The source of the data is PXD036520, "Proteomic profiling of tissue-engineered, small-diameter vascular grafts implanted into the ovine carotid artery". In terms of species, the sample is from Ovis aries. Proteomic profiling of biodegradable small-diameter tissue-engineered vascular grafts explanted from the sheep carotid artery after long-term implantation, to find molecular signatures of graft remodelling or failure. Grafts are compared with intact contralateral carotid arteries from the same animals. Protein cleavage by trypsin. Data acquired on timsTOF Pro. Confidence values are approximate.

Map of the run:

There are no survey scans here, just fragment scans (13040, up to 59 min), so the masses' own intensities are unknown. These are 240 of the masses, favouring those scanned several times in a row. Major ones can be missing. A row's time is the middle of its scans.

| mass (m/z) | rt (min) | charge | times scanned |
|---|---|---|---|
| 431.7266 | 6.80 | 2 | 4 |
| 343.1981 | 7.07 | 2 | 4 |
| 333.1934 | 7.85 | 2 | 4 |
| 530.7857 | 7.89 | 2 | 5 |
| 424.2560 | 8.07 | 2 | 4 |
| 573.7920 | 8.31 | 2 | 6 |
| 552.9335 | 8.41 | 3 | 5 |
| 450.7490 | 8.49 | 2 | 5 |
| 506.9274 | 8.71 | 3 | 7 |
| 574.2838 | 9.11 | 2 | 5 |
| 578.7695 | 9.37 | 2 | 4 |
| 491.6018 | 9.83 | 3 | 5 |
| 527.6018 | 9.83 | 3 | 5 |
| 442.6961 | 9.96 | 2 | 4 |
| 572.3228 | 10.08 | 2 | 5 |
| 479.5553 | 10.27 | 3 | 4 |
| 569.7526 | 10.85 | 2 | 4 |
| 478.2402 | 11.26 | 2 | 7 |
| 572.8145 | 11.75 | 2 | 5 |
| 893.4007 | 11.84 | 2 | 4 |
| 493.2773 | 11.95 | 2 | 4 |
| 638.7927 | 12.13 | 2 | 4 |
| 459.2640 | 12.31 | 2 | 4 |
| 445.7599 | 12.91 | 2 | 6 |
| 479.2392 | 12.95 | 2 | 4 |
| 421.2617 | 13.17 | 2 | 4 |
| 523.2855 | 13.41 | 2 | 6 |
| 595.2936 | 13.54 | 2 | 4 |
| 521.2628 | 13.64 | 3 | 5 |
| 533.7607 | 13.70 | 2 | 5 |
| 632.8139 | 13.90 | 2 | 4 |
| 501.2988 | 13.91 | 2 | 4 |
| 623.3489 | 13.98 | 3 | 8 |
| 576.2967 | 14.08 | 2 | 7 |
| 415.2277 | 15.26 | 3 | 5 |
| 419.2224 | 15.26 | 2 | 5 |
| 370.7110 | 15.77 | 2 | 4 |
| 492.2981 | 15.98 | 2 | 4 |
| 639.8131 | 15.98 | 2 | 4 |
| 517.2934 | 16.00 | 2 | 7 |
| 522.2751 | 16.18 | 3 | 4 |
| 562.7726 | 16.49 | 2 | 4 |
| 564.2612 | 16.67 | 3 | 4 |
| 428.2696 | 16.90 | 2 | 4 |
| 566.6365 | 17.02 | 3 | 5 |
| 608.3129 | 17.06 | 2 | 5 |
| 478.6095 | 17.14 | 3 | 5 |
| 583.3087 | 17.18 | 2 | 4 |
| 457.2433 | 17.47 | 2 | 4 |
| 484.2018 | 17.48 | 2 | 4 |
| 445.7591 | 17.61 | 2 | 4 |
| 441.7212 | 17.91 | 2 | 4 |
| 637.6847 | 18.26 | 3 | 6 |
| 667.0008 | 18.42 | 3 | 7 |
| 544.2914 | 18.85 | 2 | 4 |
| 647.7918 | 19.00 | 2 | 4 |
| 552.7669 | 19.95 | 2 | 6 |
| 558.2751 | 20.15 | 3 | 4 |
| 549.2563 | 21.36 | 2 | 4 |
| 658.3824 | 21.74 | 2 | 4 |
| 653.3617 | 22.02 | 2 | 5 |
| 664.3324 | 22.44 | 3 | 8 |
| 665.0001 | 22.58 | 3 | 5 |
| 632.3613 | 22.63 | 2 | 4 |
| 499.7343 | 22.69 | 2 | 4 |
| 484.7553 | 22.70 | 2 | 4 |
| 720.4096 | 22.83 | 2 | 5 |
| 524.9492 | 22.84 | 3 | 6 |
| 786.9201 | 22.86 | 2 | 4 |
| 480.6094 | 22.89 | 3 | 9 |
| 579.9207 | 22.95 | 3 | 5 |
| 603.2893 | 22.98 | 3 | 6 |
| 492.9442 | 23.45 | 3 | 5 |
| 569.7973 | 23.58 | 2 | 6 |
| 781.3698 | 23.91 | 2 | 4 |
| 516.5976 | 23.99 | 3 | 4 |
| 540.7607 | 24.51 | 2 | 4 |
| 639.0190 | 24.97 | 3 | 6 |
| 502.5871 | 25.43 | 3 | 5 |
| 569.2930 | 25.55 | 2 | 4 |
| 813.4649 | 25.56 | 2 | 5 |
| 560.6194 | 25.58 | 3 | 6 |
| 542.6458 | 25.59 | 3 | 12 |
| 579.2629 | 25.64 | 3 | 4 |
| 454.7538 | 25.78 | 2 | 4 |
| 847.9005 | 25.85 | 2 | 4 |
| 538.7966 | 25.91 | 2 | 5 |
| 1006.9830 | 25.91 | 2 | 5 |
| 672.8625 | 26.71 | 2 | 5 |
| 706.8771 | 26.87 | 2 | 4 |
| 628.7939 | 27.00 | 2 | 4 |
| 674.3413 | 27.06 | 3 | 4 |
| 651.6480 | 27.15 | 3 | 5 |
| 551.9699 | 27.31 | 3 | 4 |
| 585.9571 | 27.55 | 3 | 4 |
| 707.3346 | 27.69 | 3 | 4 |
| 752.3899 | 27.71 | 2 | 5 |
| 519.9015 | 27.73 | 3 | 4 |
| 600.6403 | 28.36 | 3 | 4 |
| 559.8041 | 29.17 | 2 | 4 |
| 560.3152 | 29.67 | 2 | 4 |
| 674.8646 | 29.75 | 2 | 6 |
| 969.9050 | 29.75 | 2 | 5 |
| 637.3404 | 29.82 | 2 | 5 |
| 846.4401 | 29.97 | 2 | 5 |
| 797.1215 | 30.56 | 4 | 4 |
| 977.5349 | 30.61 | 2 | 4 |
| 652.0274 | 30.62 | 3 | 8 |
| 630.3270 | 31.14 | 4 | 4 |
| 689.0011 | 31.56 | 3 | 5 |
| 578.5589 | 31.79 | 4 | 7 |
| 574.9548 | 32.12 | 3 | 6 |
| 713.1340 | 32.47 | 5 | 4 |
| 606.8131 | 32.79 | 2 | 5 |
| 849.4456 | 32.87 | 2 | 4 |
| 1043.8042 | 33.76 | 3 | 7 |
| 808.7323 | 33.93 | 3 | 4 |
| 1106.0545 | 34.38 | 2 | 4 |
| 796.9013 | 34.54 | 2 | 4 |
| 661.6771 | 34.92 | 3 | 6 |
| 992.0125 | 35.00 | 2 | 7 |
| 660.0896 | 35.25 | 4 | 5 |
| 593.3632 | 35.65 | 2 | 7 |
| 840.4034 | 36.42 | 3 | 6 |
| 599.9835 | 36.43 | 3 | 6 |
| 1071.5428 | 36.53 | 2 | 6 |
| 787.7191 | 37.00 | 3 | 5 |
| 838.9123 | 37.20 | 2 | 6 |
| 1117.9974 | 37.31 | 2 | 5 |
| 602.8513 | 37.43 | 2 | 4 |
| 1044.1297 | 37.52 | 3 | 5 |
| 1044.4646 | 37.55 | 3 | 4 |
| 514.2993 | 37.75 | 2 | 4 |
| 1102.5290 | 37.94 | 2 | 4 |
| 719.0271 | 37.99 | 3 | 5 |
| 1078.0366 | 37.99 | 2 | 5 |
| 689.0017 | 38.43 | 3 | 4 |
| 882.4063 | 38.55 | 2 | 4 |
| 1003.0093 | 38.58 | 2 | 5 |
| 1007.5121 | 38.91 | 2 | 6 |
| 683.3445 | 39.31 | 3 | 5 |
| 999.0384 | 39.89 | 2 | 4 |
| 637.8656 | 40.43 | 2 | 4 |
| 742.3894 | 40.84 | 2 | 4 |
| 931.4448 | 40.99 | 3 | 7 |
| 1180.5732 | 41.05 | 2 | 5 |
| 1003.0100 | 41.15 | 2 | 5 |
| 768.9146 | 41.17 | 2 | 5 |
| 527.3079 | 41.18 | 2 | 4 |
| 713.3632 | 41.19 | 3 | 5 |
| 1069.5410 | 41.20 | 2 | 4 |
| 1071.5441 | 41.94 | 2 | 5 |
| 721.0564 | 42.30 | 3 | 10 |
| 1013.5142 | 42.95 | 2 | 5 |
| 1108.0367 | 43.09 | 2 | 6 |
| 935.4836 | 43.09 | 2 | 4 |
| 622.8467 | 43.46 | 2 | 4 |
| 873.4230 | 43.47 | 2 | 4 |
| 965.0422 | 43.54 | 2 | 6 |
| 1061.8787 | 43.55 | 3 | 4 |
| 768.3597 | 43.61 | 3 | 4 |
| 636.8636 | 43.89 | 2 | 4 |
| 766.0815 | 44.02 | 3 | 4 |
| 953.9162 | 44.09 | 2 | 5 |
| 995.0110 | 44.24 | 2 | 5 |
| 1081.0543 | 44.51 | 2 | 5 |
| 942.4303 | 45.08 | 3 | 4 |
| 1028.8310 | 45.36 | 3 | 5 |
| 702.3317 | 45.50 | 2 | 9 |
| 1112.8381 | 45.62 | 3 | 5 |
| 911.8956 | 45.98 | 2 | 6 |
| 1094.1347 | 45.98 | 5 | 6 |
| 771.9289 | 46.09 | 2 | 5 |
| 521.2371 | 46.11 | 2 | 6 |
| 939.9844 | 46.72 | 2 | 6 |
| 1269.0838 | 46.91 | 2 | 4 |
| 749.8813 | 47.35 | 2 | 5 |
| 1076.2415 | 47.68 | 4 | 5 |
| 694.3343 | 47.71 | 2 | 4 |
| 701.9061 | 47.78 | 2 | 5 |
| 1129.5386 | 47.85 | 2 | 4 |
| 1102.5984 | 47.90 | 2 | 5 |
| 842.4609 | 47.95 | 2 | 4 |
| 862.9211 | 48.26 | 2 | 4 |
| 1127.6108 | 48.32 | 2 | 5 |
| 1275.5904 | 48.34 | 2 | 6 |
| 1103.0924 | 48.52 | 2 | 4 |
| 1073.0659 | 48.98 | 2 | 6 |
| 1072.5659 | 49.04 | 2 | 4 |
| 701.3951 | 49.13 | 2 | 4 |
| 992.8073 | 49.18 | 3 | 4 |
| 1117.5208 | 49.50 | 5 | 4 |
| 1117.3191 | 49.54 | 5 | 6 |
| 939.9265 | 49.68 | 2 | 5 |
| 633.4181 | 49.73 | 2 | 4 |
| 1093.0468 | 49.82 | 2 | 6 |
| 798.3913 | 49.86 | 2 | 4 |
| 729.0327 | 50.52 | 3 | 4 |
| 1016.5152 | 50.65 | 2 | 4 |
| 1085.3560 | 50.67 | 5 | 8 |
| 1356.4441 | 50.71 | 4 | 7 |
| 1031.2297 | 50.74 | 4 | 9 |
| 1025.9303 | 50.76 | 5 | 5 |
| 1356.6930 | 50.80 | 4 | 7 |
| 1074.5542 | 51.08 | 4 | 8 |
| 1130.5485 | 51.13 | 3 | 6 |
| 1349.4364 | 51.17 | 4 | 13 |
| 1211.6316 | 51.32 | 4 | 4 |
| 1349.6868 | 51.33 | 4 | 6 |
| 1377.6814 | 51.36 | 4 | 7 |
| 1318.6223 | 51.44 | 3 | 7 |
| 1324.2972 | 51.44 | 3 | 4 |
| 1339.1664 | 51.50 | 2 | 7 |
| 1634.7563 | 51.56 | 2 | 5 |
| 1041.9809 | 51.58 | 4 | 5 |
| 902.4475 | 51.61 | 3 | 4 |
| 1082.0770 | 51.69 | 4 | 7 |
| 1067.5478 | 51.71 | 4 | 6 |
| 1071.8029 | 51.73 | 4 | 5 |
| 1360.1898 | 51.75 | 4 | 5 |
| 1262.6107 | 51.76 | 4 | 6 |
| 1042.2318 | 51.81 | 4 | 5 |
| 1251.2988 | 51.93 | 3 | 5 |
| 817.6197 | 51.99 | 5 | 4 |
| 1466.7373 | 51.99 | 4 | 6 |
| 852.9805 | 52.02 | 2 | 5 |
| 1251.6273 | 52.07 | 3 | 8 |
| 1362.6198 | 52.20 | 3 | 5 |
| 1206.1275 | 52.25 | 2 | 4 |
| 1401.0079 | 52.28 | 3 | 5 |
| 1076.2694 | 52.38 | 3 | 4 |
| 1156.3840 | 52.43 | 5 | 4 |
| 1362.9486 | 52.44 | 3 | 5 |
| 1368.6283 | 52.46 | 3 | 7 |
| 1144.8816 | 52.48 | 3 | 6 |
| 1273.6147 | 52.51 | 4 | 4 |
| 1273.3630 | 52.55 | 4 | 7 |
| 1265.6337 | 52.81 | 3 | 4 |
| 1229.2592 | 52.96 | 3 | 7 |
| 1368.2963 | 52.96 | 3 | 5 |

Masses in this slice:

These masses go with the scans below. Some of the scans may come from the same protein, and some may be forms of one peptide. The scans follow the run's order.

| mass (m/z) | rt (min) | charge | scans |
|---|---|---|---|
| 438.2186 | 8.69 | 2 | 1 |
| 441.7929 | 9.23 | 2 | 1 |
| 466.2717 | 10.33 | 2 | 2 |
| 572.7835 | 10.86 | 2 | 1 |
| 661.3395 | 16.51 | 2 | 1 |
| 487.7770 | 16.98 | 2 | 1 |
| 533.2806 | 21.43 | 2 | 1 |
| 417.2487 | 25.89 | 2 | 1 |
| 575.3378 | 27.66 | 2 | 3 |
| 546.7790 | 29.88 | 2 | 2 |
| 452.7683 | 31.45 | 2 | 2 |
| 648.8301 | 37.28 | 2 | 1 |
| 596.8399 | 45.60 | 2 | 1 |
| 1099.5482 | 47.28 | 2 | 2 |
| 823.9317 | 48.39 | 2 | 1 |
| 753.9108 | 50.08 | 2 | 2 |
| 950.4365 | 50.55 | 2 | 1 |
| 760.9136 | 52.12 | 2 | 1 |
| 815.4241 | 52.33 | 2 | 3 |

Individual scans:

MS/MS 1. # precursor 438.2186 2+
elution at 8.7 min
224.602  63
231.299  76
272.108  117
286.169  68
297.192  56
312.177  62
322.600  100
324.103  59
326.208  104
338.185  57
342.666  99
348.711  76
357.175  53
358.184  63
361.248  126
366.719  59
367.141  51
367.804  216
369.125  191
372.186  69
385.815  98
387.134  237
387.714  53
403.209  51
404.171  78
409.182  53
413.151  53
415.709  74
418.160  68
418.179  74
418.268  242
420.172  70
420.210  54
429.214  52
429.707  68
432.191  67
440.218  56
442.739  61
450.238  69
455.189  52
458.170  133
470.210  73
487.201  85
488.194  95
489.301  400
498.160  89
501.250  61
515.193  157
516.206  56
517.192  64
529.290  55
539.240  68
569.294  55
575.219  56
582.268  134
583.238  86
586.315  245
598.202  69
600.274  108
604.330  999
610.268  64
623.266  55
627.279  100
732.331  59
Suggested sequence: C(pyrocam)KDAGLTK (confidence 90%)
Source protein: NADP-dependent oxidoreductase domain-containing protein (JEQ12_004306, A0A835ZUJ2)
Marked peaks: b2 (272.108), int DAGL (357.175), y3 (361.248), y7++ (366.719), b3-H2O (369.125), int KDAG (372.186), b3 (387.134), y4 (418.268), precursor-H2O++ (429.214), precursor-NH3++ (429.707), b4 (458.170), a5 (487.201), y5 (489.301), b5-NH3 (498.160), b5 (515.193), y6-H2O (586.315), y6 (604.330), b6-H2O (610.268)

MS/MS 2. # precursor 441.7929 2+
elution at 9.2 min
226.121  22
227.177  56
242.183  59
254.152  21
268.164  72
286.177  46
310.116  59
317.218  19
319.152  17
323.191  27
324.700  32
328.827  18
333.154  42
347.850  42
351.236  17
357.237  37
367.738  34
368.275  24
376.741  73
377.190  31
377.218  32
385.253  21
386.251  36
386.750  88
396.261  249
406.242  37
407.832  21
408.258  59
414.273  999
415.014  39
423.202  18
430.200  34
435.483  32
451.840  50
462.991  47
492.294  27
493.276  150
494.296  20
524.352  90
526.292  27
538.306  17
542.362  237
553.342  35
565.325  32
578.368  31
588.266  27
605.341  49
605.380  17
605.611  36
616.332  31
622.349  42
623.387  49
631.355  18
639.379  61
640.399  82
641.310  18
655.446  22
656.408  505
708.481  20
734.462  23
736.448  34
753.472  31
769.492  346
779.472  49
Suggested sequence: ILNKPGLK (confidence 99%)
Source protein: NADP-dependent oxidoreductase domain-containing protein (JEQ12_004306, A0A835ZUJ2)
Marked peaks: b2 (227.177), int PGL (268.164), y3 (317.218), y7-NH3++ (376.741), y7++ (385.253), y4-H2O (396.261), y4 (414.273), y5 (542.362), b6-H2O (605.380), b6 (623.387), y6-NH3 (639.379), y6 (656.408), y7 (769.492)

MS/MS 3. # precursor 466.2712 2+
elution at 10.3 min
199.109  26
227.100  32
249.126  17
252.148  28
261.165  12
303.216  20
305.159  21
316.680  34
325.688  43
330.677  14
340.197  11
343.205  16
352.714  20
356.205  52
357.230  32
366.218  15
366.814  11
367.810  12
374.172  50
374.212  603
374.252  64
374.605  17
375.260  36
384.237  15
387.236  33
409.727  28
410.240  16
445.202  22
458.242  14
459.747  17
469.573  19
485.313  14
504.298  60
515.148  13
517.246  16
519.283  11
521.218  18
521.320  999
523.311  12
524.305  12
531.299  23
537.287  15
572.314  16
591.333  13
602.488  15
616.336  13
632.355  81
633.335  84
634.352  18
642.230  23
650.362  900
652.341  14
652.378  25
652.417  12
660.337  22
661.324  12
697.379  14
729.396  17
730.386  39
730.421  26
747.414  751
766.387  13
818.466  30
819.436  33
Suggested sequence: LAPEFAKR (confidence 99%)
Source protein: Peroxiredoxin-6 (Prdx6, M4T8F1)
Marked peaks: y4++ (261.165), y2 (303.216), y5-H2O++ (316.680), y5++ (325.688), y3-NH3 (357.230), int PEF (374.172), y6++ (374.212), y3 (374.252), y7++ (409.727), y4-NH3 (504.298), y4 (521.320), y5-H2O (632.355), y5-NH3 (633.335), y5 (650.362), y6-H2O (729.396), y6-NH3 (730.386), y6 (747.414), y7 (818.466)

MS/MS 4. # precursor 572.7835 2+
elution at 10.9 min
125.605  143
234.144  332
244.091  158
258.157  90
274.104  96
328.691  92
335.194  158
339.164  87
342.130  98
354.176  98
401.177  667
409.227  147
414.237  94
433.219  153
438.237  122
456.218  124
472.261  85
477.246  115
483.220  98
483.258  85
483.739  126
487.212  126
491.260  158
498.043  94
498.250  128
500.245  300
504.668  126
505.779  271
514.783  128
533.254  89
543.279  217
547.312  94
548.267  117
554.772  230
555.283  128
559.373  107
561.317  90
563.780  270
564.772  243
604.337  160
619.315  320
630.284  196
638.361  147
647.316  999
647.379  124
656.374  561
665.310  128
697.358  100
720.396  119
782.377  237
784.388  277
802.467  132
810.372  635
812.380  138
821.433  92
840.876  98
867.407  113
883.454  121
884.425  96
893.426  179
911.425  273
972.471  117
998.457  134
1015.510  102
Suggested sequence: REDVFYTSK (confidence 99%)
Source protein: NADP-dependent oxidoreductase domain-containing protein (JEQ12_004306, A0A835ZUJ2)
Marked peaks: y2 (234.144), a2 (258.157), y3 (335.194), b3 (401.177), b7++ (456.218), b4-NH3 (483.220), y4 (498.250), b4 (500.245), precursor-H2O++ (563.780), a5 (619.315), b5-NH3 (630.284), b5 (647.316), a6 (782.377), b6 (810.372), b7-H2O (893.426), b7 (911.425), b8 (998.457)

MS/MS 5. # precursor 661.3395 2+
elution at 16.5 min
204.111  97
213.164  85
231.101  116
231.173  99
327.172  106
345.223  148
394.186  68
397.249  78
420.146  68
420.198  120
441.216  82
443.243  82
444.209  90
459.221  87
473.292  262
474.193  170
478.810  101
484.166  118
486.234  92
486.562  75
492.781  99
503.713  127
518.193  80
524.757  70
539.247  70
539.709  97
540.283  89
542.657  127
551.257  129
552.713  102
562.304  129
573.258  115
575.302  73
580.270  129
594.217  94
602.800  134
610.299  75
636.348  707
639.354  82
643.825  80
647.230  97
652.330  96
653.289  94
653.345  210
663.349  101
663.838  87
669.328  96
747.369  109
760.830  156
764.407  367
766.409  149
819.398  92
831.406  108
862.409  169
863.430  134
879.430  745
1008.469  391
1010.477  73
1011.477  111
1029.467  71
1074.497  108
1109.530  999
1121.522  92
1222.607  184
Suggested sequence: VLTEDQYQAVR (confidence 99%)
Source protein: Apoptosis-associated speck-like protein containing a CARD (JEQ12_012549, A0A6P3EGG6)
Marked peaks: y3 (345.223), b4 (443.243), y4 (473.292), y10-H2O++ (602.800), y5 (636.348), precursor-H2O++ (652.330), y6-NH3 (747.369), y6 (764.407), y7-NH3 (862.409), y7 (879.430), y8 (1008.469), y9 (1109.530), y10 (1222.607)

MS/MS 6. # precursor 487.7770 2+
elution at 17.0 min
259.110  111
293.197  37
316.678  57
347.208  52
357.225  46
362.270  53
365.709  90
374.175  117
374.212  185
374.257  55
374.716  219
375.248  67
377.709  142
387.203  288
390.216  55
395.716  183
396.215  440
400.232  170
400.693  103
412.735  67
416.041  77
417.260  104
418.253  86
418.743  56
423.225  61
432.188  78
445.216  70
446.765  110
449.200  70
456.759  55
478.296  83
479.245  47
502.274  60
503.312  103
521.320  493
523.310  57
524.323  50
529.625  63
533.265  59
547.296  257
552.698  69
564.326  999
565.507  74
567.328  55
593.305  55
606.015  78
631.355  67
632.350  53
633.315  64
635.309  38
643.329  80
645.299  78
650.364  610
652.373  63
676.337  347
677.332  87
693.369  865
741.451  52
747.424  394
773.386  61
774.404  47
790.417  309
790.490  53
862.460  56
Compared with scan 3, this peptide measures about 43.01 Da heavier. Moved by the same mass, divided by the ion's charge: scan 3's y3 to 417.260, y4 to 564.326, y5 to 693.369, y6 to 790.417, y6++ to 395.716.
Suggested sequence: LAPEFAK(carb)R (confidence 75%); else (carb)-LAPEFAKR (confidence 15%)
The doubt is over which residue is modified.
Source protein: Peroxiredoxin-6 (Prdx6, M4T8F1)
Marked peaks (first sequence): y6-NH3++ (387.203), int FAK(carb) (390.216), y6++ (395.716), y3-NH3 (400.232), y3 (417.260), y4-NH3 (547.296), y4 (564.326), y5-NH3 (676.337), y5 (693.369), y6-NH3 (773.386), y6 (790.417)

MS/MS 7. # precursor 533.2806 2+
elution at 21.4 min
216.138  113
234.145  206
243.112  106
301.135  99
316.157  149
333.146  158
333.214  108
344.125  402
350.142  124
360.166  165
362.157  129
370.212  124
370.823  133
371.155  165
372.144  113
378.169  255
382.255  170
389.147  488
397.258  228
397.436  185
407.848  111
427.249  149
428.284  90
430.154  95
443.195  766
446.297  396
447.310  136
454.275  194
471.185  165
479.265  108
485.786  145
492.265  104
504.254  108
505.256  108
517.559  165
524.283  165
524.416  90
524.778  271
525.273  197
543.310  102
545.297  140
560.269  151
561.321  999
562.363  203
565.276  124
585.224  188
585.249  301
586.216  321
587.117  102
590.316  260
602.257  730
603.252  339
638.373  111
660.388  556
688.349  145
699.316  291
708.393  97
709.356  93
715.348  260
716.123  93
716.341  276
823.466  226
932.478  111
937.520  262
Suggested sequence: QNYVDLVSK (confidence 99%)
Source protein: Enoyl-CoA delta isomerase 2 (ECI2, A0AC11DX75)
Marked peaks: y2-H2O (216.138), y2 (234.145), b2 (243.112), y3 (333.214), int YVD (378.169), b3-NH3 (389.147), y4-H2O (428.284), y4 (446.297), precursor-H2O++ (524.283), precursor-NH3++ (524.778), y5-H2O (543.310), y5 (561.321), b5-H2O (602.257), b5-NH3 (603.252), y6 (660.388), b6-H2O (715.348), y7 (823.466)

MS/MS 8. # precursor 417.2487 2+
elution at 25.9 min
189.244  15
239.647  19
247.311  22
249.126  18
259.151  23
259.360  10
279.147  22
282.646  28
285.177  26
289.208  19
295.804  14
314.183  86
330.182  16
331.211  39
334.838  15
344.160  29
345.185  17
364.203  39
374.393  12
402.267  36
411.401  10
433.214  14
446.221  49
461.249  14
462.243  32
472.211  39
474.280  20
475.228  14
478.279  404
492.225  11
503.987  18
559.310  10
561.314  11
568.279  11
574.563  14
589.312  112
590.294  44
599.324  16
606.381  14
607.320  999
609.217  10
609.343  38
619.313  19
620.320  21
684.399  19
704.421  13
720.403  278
Suggested sequence: ILEFVGR (confidence 99%)
Source protein: Sulfotransferase (JEQ12_012477, A0A6P3T5T9)
Marked peaks: y3-NH3 (314.183), y3 (331.211), y4-NH3 (461.249), y4 (478.279), y5-H2O (589.312), y5-NH3 (590.294), y5 (607.320), y6 (720.403)

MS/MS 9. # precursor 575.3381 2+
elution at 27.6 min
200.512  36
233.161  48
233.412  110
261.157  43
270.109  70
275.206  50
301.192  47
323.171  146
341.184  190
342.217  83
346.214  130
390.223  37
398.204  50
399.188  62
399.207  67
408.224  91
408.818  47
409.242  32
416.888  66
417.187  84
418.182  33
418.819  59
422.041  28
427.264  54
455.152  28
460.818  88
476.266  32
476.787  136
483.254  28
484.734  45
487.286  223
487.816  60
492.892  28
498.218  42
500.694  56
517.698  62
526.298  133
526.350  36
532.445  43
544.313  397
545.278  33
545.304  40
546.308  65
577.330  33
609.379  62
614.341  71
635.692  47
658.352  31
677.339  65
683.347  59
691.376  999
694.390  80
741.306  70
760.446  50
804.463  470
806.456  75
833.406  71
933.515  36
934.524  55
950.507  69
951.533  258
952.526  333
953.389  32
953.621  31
Suggested sequence: VVFIFGPDKK (confidence 99%)
Source protein: Peroxiredoxin-6 (Prdx6, M4T8F1)
Marked peaks: int GPD (270.109), y2 (275.206), int PDK (341.184), b3 (346.214), int GPDK (398.204), y8++ (476.266), y4 (487.286), y5-H2O (526.298), y5 (544.313), y6 (691.376), b7 (760.446), y7 (804.463), y8-H2O (933.515), y8 (951.533)

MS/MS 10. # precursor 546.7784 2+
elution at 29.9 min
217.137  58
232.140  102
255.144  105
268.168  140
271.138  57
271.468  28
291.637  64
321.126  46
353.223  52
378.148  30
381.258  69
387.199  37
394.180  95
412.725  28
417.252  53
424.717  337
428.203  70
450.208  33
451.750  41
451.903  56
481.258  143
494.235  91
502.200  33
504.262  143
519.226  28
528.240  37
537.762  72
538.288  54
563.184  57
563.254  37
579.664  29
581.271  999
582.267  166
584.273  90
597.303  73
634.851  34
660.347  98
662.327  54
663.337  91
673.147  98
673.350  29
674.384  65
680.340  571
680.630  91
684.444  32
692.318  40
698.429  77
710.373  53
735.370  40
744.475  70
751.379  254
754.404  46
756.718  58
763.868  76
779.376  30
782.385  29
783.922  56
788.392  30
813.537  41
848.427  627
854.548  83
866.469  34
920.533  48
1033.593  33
Suggested sequence: MLPAVSFDGR (confidence 99%)
Source protein: UDP-N-acetylglucosamine pyrophosphorylase 1 like 1 (UAP1L1, A0AC11DZ07)
Marked peaks: a2 (217.137), y2 (232.140), int PAV (268.168), y8++ (424.717), y9++ (481.258), y4 (494.235), y5-H2O (563.254), y5 (581.271), y6-H2O (662.327), y6 (680.340), y7 (751.379), y8 (848.427)

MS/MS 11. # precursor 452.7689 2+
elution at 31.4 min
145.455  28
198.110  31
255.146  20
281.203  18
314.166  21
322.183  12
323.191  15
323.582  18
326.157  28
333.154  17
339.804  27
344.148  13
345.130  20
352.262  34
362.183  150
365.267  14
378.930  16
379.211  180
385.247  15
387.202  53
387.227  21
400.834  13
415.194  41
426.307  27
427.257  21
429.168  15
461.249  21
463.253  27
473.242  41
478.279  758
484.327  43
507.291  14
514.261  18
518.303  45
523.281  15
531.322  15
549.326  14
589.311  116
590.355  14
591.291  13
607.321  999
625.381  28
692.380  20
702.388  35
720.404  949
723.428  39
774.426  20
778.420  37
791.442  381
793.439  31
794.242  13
Suggested sequence: LAIEVGFR (confidence 99%)
Source protein: a variant or close relative of NADP-dependent oxidoreductase domain-containing protein (JEQ12_004306, A0A835ZUJ2)
Marked peaks: y2 (322.183), y3-NH3 (362.183), y3 (379.211), b4 (427.257), y4-NH3 (461.249), y4 (478.279), y5-H2O (589.311), y5 (607.321), y6-H2O (702.388), y6 (720.404), y7-NH3 (774.426), y7 (791.442)

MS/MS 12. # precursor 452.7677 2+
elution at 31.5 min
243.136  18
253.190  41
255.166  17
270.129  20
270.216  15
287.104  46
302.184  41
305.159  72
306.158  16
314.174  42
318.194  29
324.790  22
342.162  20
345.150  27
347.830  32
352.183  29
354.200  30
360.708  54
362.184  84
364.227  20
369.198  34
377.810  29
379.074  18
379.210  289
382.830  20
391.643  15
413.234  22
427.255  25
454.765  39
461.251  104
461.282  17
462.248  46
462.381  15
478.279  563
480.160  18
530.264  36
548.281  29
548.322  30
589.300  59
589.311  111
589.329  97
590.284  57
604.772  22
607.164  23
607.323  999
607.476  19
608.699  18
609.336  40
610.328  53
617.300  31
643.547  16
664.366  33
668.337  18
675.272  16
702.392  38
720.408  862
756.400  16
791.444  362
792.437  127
Same precursor as scan 11 and at about the same time. The peaks in common include that scan's b4, y3, y4, y5, y6 and y7.
Suggested sequence: LAIEVGFR (confidence 99%)
Source protein: a variant or close relative of NADP-dependent oxidoreductase domain-containing protein (JEQ12_004306, A0A835ZUJ2)
Marked peaks: int IE (243.136), a3 (270.216), y2-NH3 (305.159), int AIE (314.174), y6++ (360.708), y3-NH3 (362.184), y3 (379.210), b4 (427.255), y4-NH3 (461.251), y4 (478.279), y5-H2O (589.311), y5 (607.323), y6-H2O (702.392), y6 (720.408), y7 (791.444)

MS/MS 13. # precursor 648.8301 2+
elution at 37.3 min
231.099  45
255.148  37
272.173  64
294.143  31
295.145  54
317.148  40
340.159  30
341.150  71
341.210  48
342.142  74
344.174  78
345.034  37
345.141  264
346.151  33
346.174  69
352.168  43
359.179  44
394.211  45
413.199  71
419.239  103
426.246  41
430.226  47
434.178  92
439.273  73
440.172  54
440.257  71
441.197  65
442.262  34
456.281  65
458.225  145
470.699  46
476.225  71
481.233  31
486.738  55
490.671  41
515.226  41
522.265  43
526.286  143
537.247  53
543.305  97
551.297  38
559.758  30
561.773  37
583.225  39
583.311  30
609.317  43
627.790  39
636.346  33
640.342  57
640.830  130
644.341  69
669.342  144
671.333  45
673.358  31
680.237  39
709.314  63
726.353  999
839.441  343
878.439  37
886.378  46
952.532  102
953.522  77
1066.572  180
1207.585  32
Suggested sequence: TENLLGSYFPR (confidence 99%)
Source protein: Proteasome activator subunit 1 (PSME1, A0AC11BGN3)
Marked peaks: b2 (231.099), y2-NH3 (255.148), y2 (272.173), a3 (317.148), b3 (345.141), y3 (419.239), b4-NH3 (441.197), b4 (458.225), y5 (669.342), y6 (726.353), y7 (839.441), b8 (878.439), y8 (952.532), y9 (1066.572)

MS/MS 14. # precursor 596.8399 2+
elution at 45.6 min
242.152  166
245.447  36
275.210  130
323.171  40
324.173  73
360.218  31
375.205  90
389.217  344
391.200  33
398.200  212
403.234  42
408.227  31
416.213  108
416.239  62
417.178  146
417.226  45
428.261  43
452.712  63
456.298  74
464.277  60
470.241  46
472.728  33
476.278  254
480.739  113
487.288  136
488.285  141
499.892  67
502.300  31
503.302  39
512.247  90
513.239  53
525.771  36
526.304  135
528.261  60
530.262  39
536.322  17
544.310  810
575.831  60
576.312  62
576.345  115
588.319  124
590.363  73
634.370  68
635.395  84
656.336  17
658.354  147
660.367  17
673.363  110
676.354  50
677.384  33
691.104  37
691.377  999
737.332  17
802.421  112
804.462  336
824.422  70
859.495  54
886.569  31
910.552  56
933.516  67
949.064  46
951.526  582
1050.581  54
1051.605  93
Relative to scan 9, the neutral mass is about 43.00 Da heavier. Shared peaks include scan 9's y2, y4, y5, y6, y7, y8 and y8++. Moved by the same mass: scan 9's b3 to 389.217.
Suggested sequence: (carb)-VVFIFGPDKK (confidence 85%); else something unlisted (confidence 15%)
Source protein: Peroxiredoxin-6 (Prdx6, M4T8F1)
Marked peaks: b2 (242.152), y2 (275.210), b3 (389.217), int FIF (408.227), int FGPD (417.178), y8++ (476.278), y4 (487.288), b4 (502.300), y5-H2O (526.304), y5 (544.310), precursor-NH3++ (588.319), y6-H2O (673.363), y6 (691.377), y7 (804.462), y8-H2O (933.516), y8 (951.526), y9 (1050.581)

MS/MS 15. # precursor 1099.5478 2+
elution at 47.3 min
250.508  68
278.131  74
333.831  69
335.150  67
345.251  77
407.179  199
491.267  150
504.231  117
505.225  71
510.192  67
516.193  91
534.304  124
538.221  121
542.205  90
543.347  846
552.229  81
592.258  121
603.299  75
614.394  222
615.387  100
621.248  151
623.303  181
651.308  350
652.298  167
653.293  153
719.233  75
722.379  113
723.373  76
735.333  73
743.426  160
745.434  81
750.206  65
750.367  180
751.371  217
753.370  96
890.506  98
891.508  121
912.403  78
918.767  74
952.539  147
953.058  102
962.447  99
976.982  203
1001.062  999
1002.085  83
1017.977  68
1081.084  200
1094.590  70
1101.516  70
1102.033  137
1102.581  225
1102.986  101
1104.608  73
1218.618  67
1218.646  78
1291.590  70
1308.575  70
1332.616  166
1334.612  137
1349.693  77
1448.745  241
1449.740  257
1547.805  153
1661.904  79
Suggested sequence: FVC(cam)MLVTEDNVFEAPTVVK (confidence 99%)
Source protein: CD166 antigen (JEQ12_001333, A0A836APT3)
Marked peaks: y3 (345.251), b3 (407.179), int VC(cam)ML (504.231), b4 (538.221), y5 (543.347), y6 (614.394), b5 (651.308), a6 (722.379), y7 (743.426), b6 (750.367), y8 (890.506), b8-H2O (962.447), y11 (1218.646), b11-NH3 (1291.590), b11 (1308.575), y13 (1448.745), y13 M+1 (1449.740), y14 (1547.805)

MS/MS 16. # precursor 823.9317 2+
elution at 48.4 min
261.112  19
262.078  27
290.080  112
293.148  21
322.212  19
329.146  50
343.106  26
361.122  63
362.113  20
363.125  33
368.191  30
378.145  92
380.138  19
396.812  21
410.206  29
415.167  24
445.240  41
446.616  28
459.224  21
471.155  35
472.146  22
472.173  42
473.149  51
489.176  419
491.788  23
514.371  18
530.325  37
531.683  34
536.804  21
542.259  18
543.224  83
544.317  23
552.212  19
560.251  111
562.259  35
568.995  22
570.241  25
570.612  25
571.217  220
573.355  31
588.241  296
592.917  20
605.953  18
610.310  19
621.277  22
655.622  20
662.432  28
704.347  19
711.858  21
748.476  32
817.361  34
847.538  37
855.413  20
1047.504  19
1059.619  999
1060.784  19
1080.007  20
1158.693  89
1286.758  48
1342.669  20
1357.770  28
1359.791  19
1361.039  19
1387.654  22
Suggested sequence: C(cam)EAQVPDVSFLLLR (confidence 99%)
Source protein: Ig-like domain-containing protein (JEQ12_005802, A0A836CZR9)
Marked peaks: b2 (290.080), int EAQ (329.146), b3-H2O (343.106), b3 (361.122), b4-NH3 (472.146), b4 (489.176), y4 (514.371), a5 (560.251), b5-H2O (570.241), b5-NH3 (571.217), b5 (588.241), y6 (748.476), y7 (847.538), y9 (1059.619), y10 (1158.693), y11 (1286.758), y12 (1357.770)

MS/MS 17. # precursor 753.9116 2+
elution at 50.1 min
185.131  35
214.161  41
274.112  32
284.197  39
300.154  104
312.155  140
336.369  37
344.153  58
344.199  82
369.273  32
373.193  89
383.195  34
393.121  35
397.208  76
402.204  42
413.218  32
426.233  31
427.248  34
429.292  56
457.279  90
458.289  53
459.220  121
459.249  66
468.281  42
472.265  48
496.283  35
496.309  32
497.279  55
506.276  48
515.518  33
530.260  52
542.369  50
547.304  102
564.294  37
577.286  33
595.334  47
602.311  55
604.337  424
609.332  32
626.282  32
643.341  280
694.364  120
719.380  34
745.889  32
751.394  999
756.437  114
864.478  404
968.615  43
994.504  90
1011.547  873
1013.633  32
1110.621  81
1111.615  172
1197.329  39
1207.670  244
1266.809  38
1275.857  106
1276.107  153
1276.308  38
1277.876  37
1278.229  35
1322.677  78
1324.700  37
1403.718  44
Suggested sequence: LADPVFIGFC(cam)VLR (confidence 99%)
Source protein: UDP-N-acetylglucosamine pyrophosphorylase 1 like 1 (UAP1L1, A0AC11DZ07)
Marked peaks: b2 (185.131), b3 (300.154), int DPV (312.155), int PVF (344.199), int C(cam)VL (373.193), int ADPV (383.195), b4 (397.208), int PVFI (457.279), a5 (468.281), b5 (496.283), y8++ (506.276), y4 (547.304), y10++ (604.337), b6 (643.341), y5 (694.364), y6 (751.394), b7 (756.437), y7 (864.478), y8-NH3 (994.504), y8 (1011.547), y9 (1110.621), y10 (1207.670), y11 (1322.677)

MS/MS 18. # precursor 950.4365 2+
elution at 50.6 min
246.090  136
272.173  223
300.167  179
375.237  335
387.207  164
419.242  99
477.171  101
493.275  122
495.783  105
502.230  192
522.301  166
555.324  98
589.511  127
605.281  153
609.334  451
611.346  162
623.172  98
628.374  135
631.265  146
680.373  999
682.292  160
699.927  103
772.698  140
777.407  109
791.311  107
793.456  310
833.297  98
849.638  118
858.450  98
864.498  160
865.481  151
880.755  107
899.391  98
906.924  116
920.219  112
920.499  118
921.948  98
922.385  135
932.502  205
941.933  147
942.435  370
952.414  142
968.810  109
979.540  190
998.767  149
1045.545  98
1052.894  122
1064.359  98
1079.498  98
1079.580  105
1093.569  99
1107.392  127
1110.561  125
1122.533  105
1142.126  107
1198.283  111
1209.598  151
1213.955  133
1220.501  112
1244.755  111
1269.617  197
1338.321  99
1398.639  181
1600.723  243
Suggested sequence: WLSDEC(cam)MNAIASFLSR (confidence 99%)
Source protein: Enoyl-CoA delta isomerase 2 (ECI2, A0AC11DX75)
Marked peaks: int MN (246.090), a2 (272.173), b2 (300.167), y3 (375.237), b3 (387.207), b4 (502.230), y4 (522.301), y5 (609.334), b5 (631.265), y6 (680.373), b6 (791.311), y7 (793.456), y8 (864.498), precursor-NH3++ (941.933), b10 (1220.501), y11 (1269.617), y12 (1398.639), y14 (1600.723)

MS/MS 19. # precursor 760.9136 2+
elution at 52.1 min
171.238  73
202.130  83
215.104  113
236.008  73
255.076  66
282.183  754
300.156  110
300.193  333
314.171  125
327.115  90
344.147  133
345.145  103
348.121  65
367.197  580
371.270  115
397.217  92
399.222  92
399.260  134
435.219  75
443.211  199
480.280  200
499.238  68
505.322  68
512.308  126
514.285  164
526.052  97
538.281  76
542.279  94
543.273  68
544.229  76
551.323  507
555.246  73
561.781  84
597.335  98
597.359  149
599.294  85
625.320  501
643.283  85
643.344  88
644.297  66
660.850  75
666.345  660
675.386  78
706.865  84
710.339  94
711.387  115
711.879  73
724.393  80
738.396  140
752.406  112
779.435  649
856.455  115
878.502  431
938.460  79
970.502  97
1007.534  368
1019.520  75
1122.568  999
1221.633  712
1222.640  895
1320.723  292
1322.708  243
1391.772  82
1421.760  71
Suggested sequence: VTVVDEVLDALYGK (confidence 99%)
Source protein: Apoptosis-associated speck-like protein containing a CARD (JEQ12_012549, A0A6P3EGG6)
Marked peaks: int VD (215.104), b3-H2O (282.183), int LDA (300.156), b3 (300.193), int VVD (314.171), int VDE (344.147), y3 (367.197), int VLDA (399.222), b4 (399.260), int VVDE (443.211), y4 (480.280), b5 (514.285), y5 (551.323), y10++ (561.781), b6-H2O (625.320), y12++ (660.850), y6 (666.345), y13++ (711.387), b7-H2O (724.393), precursor-NH3++ (752.406), y7 (779.435), y8 (878.502), b9 (970.502), y9 (1007.534), y10 (1122.568), y11 (1221.633), y11 M+1 (1222.640), y12 (1320.723), y13 (1421.760)

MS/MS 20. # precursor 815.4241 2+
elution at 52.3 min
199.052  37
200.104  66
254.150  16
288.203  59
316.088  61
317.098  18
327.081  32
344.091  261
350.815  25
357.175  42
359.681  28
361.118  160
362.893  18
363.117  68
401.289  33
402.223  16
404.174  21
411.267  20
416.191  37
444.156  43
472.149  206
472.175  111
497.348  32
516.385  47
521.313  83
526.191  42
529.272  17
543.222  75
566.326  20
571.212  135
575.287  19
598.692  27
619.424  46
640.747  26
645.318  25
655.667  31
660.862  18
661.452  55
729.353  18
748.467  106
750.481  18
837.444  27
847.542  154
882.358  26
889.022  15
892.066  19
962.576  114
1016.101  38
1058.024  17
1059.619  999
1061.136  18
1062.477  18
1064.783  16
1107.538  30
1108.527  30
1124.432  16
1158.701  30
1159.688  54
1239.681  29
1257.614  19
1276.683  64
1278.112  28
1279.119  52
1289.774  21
Against scan 16, the neutral mass is about 17.02 Da lighter. Recurring here: that scan's y6, y7, y9 and y10. Moved by the same mass: that scan's b4 to 472.149, b5 to 571.212.
Suggested sequence: C(pyrocam)EAQVPDVSFLLLR (confidence 70%); else something unlisted (confidence 30%)
Source protein: Ig-like domain-containing protein (JEQ12_005802, A0A836CZR9), if the peptide is right
Marked peaks: int AQ (200.104), y2 (288.203), b3 (344.091), y3 (401.289), a4 (444.156), b4 (472.149), y4-NH3 (497.348), y9-H2O++ (521.313), a5 (543.222), b5 (571.212), y5 (661.452), y6 (748.467), y7 (847.542), b8 (882.358), y8 (962.576), y9 (1059.619), y10 (1158.701)

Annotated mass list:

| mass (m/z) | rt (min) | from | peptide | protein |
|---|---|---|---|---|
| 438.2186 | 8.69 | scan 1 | C(pyrocam)KDAGLTK | NADP-dependent oxidoreductase domain-containing protein (A0A835ZUJ2) |
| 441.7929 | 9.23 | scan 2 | ILNKPGLK | NADP-dependent oxidoreductase domain-containing protein (A0A835ZUJ2) |
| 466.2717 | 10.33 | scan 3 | LAPEFAKR | Prdx6 |
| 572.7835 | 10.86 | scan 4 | REDVFYTSK | NADP-dependent oxidoreductase domain-containing protein (A0A835ZUJ2) |
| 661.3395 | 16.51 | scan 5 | VLTEDQYQAVR | Apoptosis-associated speck-like protein containing a CARD (A0A6P3EGG6) |
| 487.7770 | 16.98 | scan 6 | LAPEFAK(carb)R (site uncertain) | Prdx6 |
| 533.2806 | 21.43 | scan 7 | QNYVDLVSK | ECI2 |
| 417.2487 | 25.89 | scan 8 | ILEFVGR | Sulfotransferase (A0A6P3T5T9) |
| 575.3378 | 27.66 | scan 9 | VVFIFGPDKK | Prdx6 |
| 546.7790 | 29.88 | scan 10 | MLPAVSFDGR | UAP1L1 |
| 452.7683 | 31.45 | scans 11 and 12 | LAIEVGFR | a variant or close relative of NADP-dependent oxidoreductase domain-containing protein (A0A835ZUJ2) |
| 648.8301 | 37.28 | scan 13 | TENLLGSYFPR | PSME1 |
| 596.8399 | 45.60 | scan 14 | (carb)-VVFIFGPDKK | Prdx6 |
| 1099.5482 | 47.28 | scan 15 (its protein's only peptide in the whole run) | FVC(cam)MLVTEDNVFEAPTVVK | CD166 antigen (A0A836APT3) (rests on one peptide) |
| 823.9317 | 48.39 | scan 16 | C(cam)EAQVPDVSFLLLR | Ig-like domain-containing protein (A0A836CZR9) |
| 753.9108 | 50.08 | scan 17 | LADPVFIGFC(cam)VLR | UAP1L1 |
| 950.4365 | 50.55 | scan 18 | WLSDEC(cam)MNAIASFLSR | ECI2 |
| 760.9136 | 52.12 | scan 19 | VTVVDEVLDALYGK | Apoptosis-associated speck-like protein containing a CARD (A0A6P3EGG6) |
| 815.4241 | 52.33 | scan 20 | C(pyrocam)EAQVPDVSFLLLR (uncertain) | Ig-like domain-containing protein (A0A836CZR9), if the peptide is right |

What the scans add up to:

- Scans 1, 2, 4, 11 and 12: 4 peptides of NADP-dependent oxidoreductase domain-containing protein (JEQ12_004306, A0A835ZUJ2) or of its close relatives.
- Scans 3, 6, 9 and 14: 2 peptides of Peroxiredoxin-6 (Prdx6, M4T8F1). These scans cover residues 57-64 and 133-142 of its 224 residues.
- Scans 5 and 19: 2 peptides of Apoptosis-associated speck-like protein containing a CARD (JEQ12_012549, A0A6P3EGG6). These scans cover residues 127-151 of its 196 residues.
- Scans 7 and 18: 2 peptides of Enoyl-CoA delta isomerase 2 (ECI2, A0AC11DX75). These scans cover residues 108-116 and 395-410 of its 414 residues.
- Scans 10 and 17: 2 peptides of UDP-N-acetylglucosamine pyrophosphorylase 1 like 1 (UAP1L1, A0AC11DZ07). These scans cover residues 269-278 and 330-342 of its 572 residues.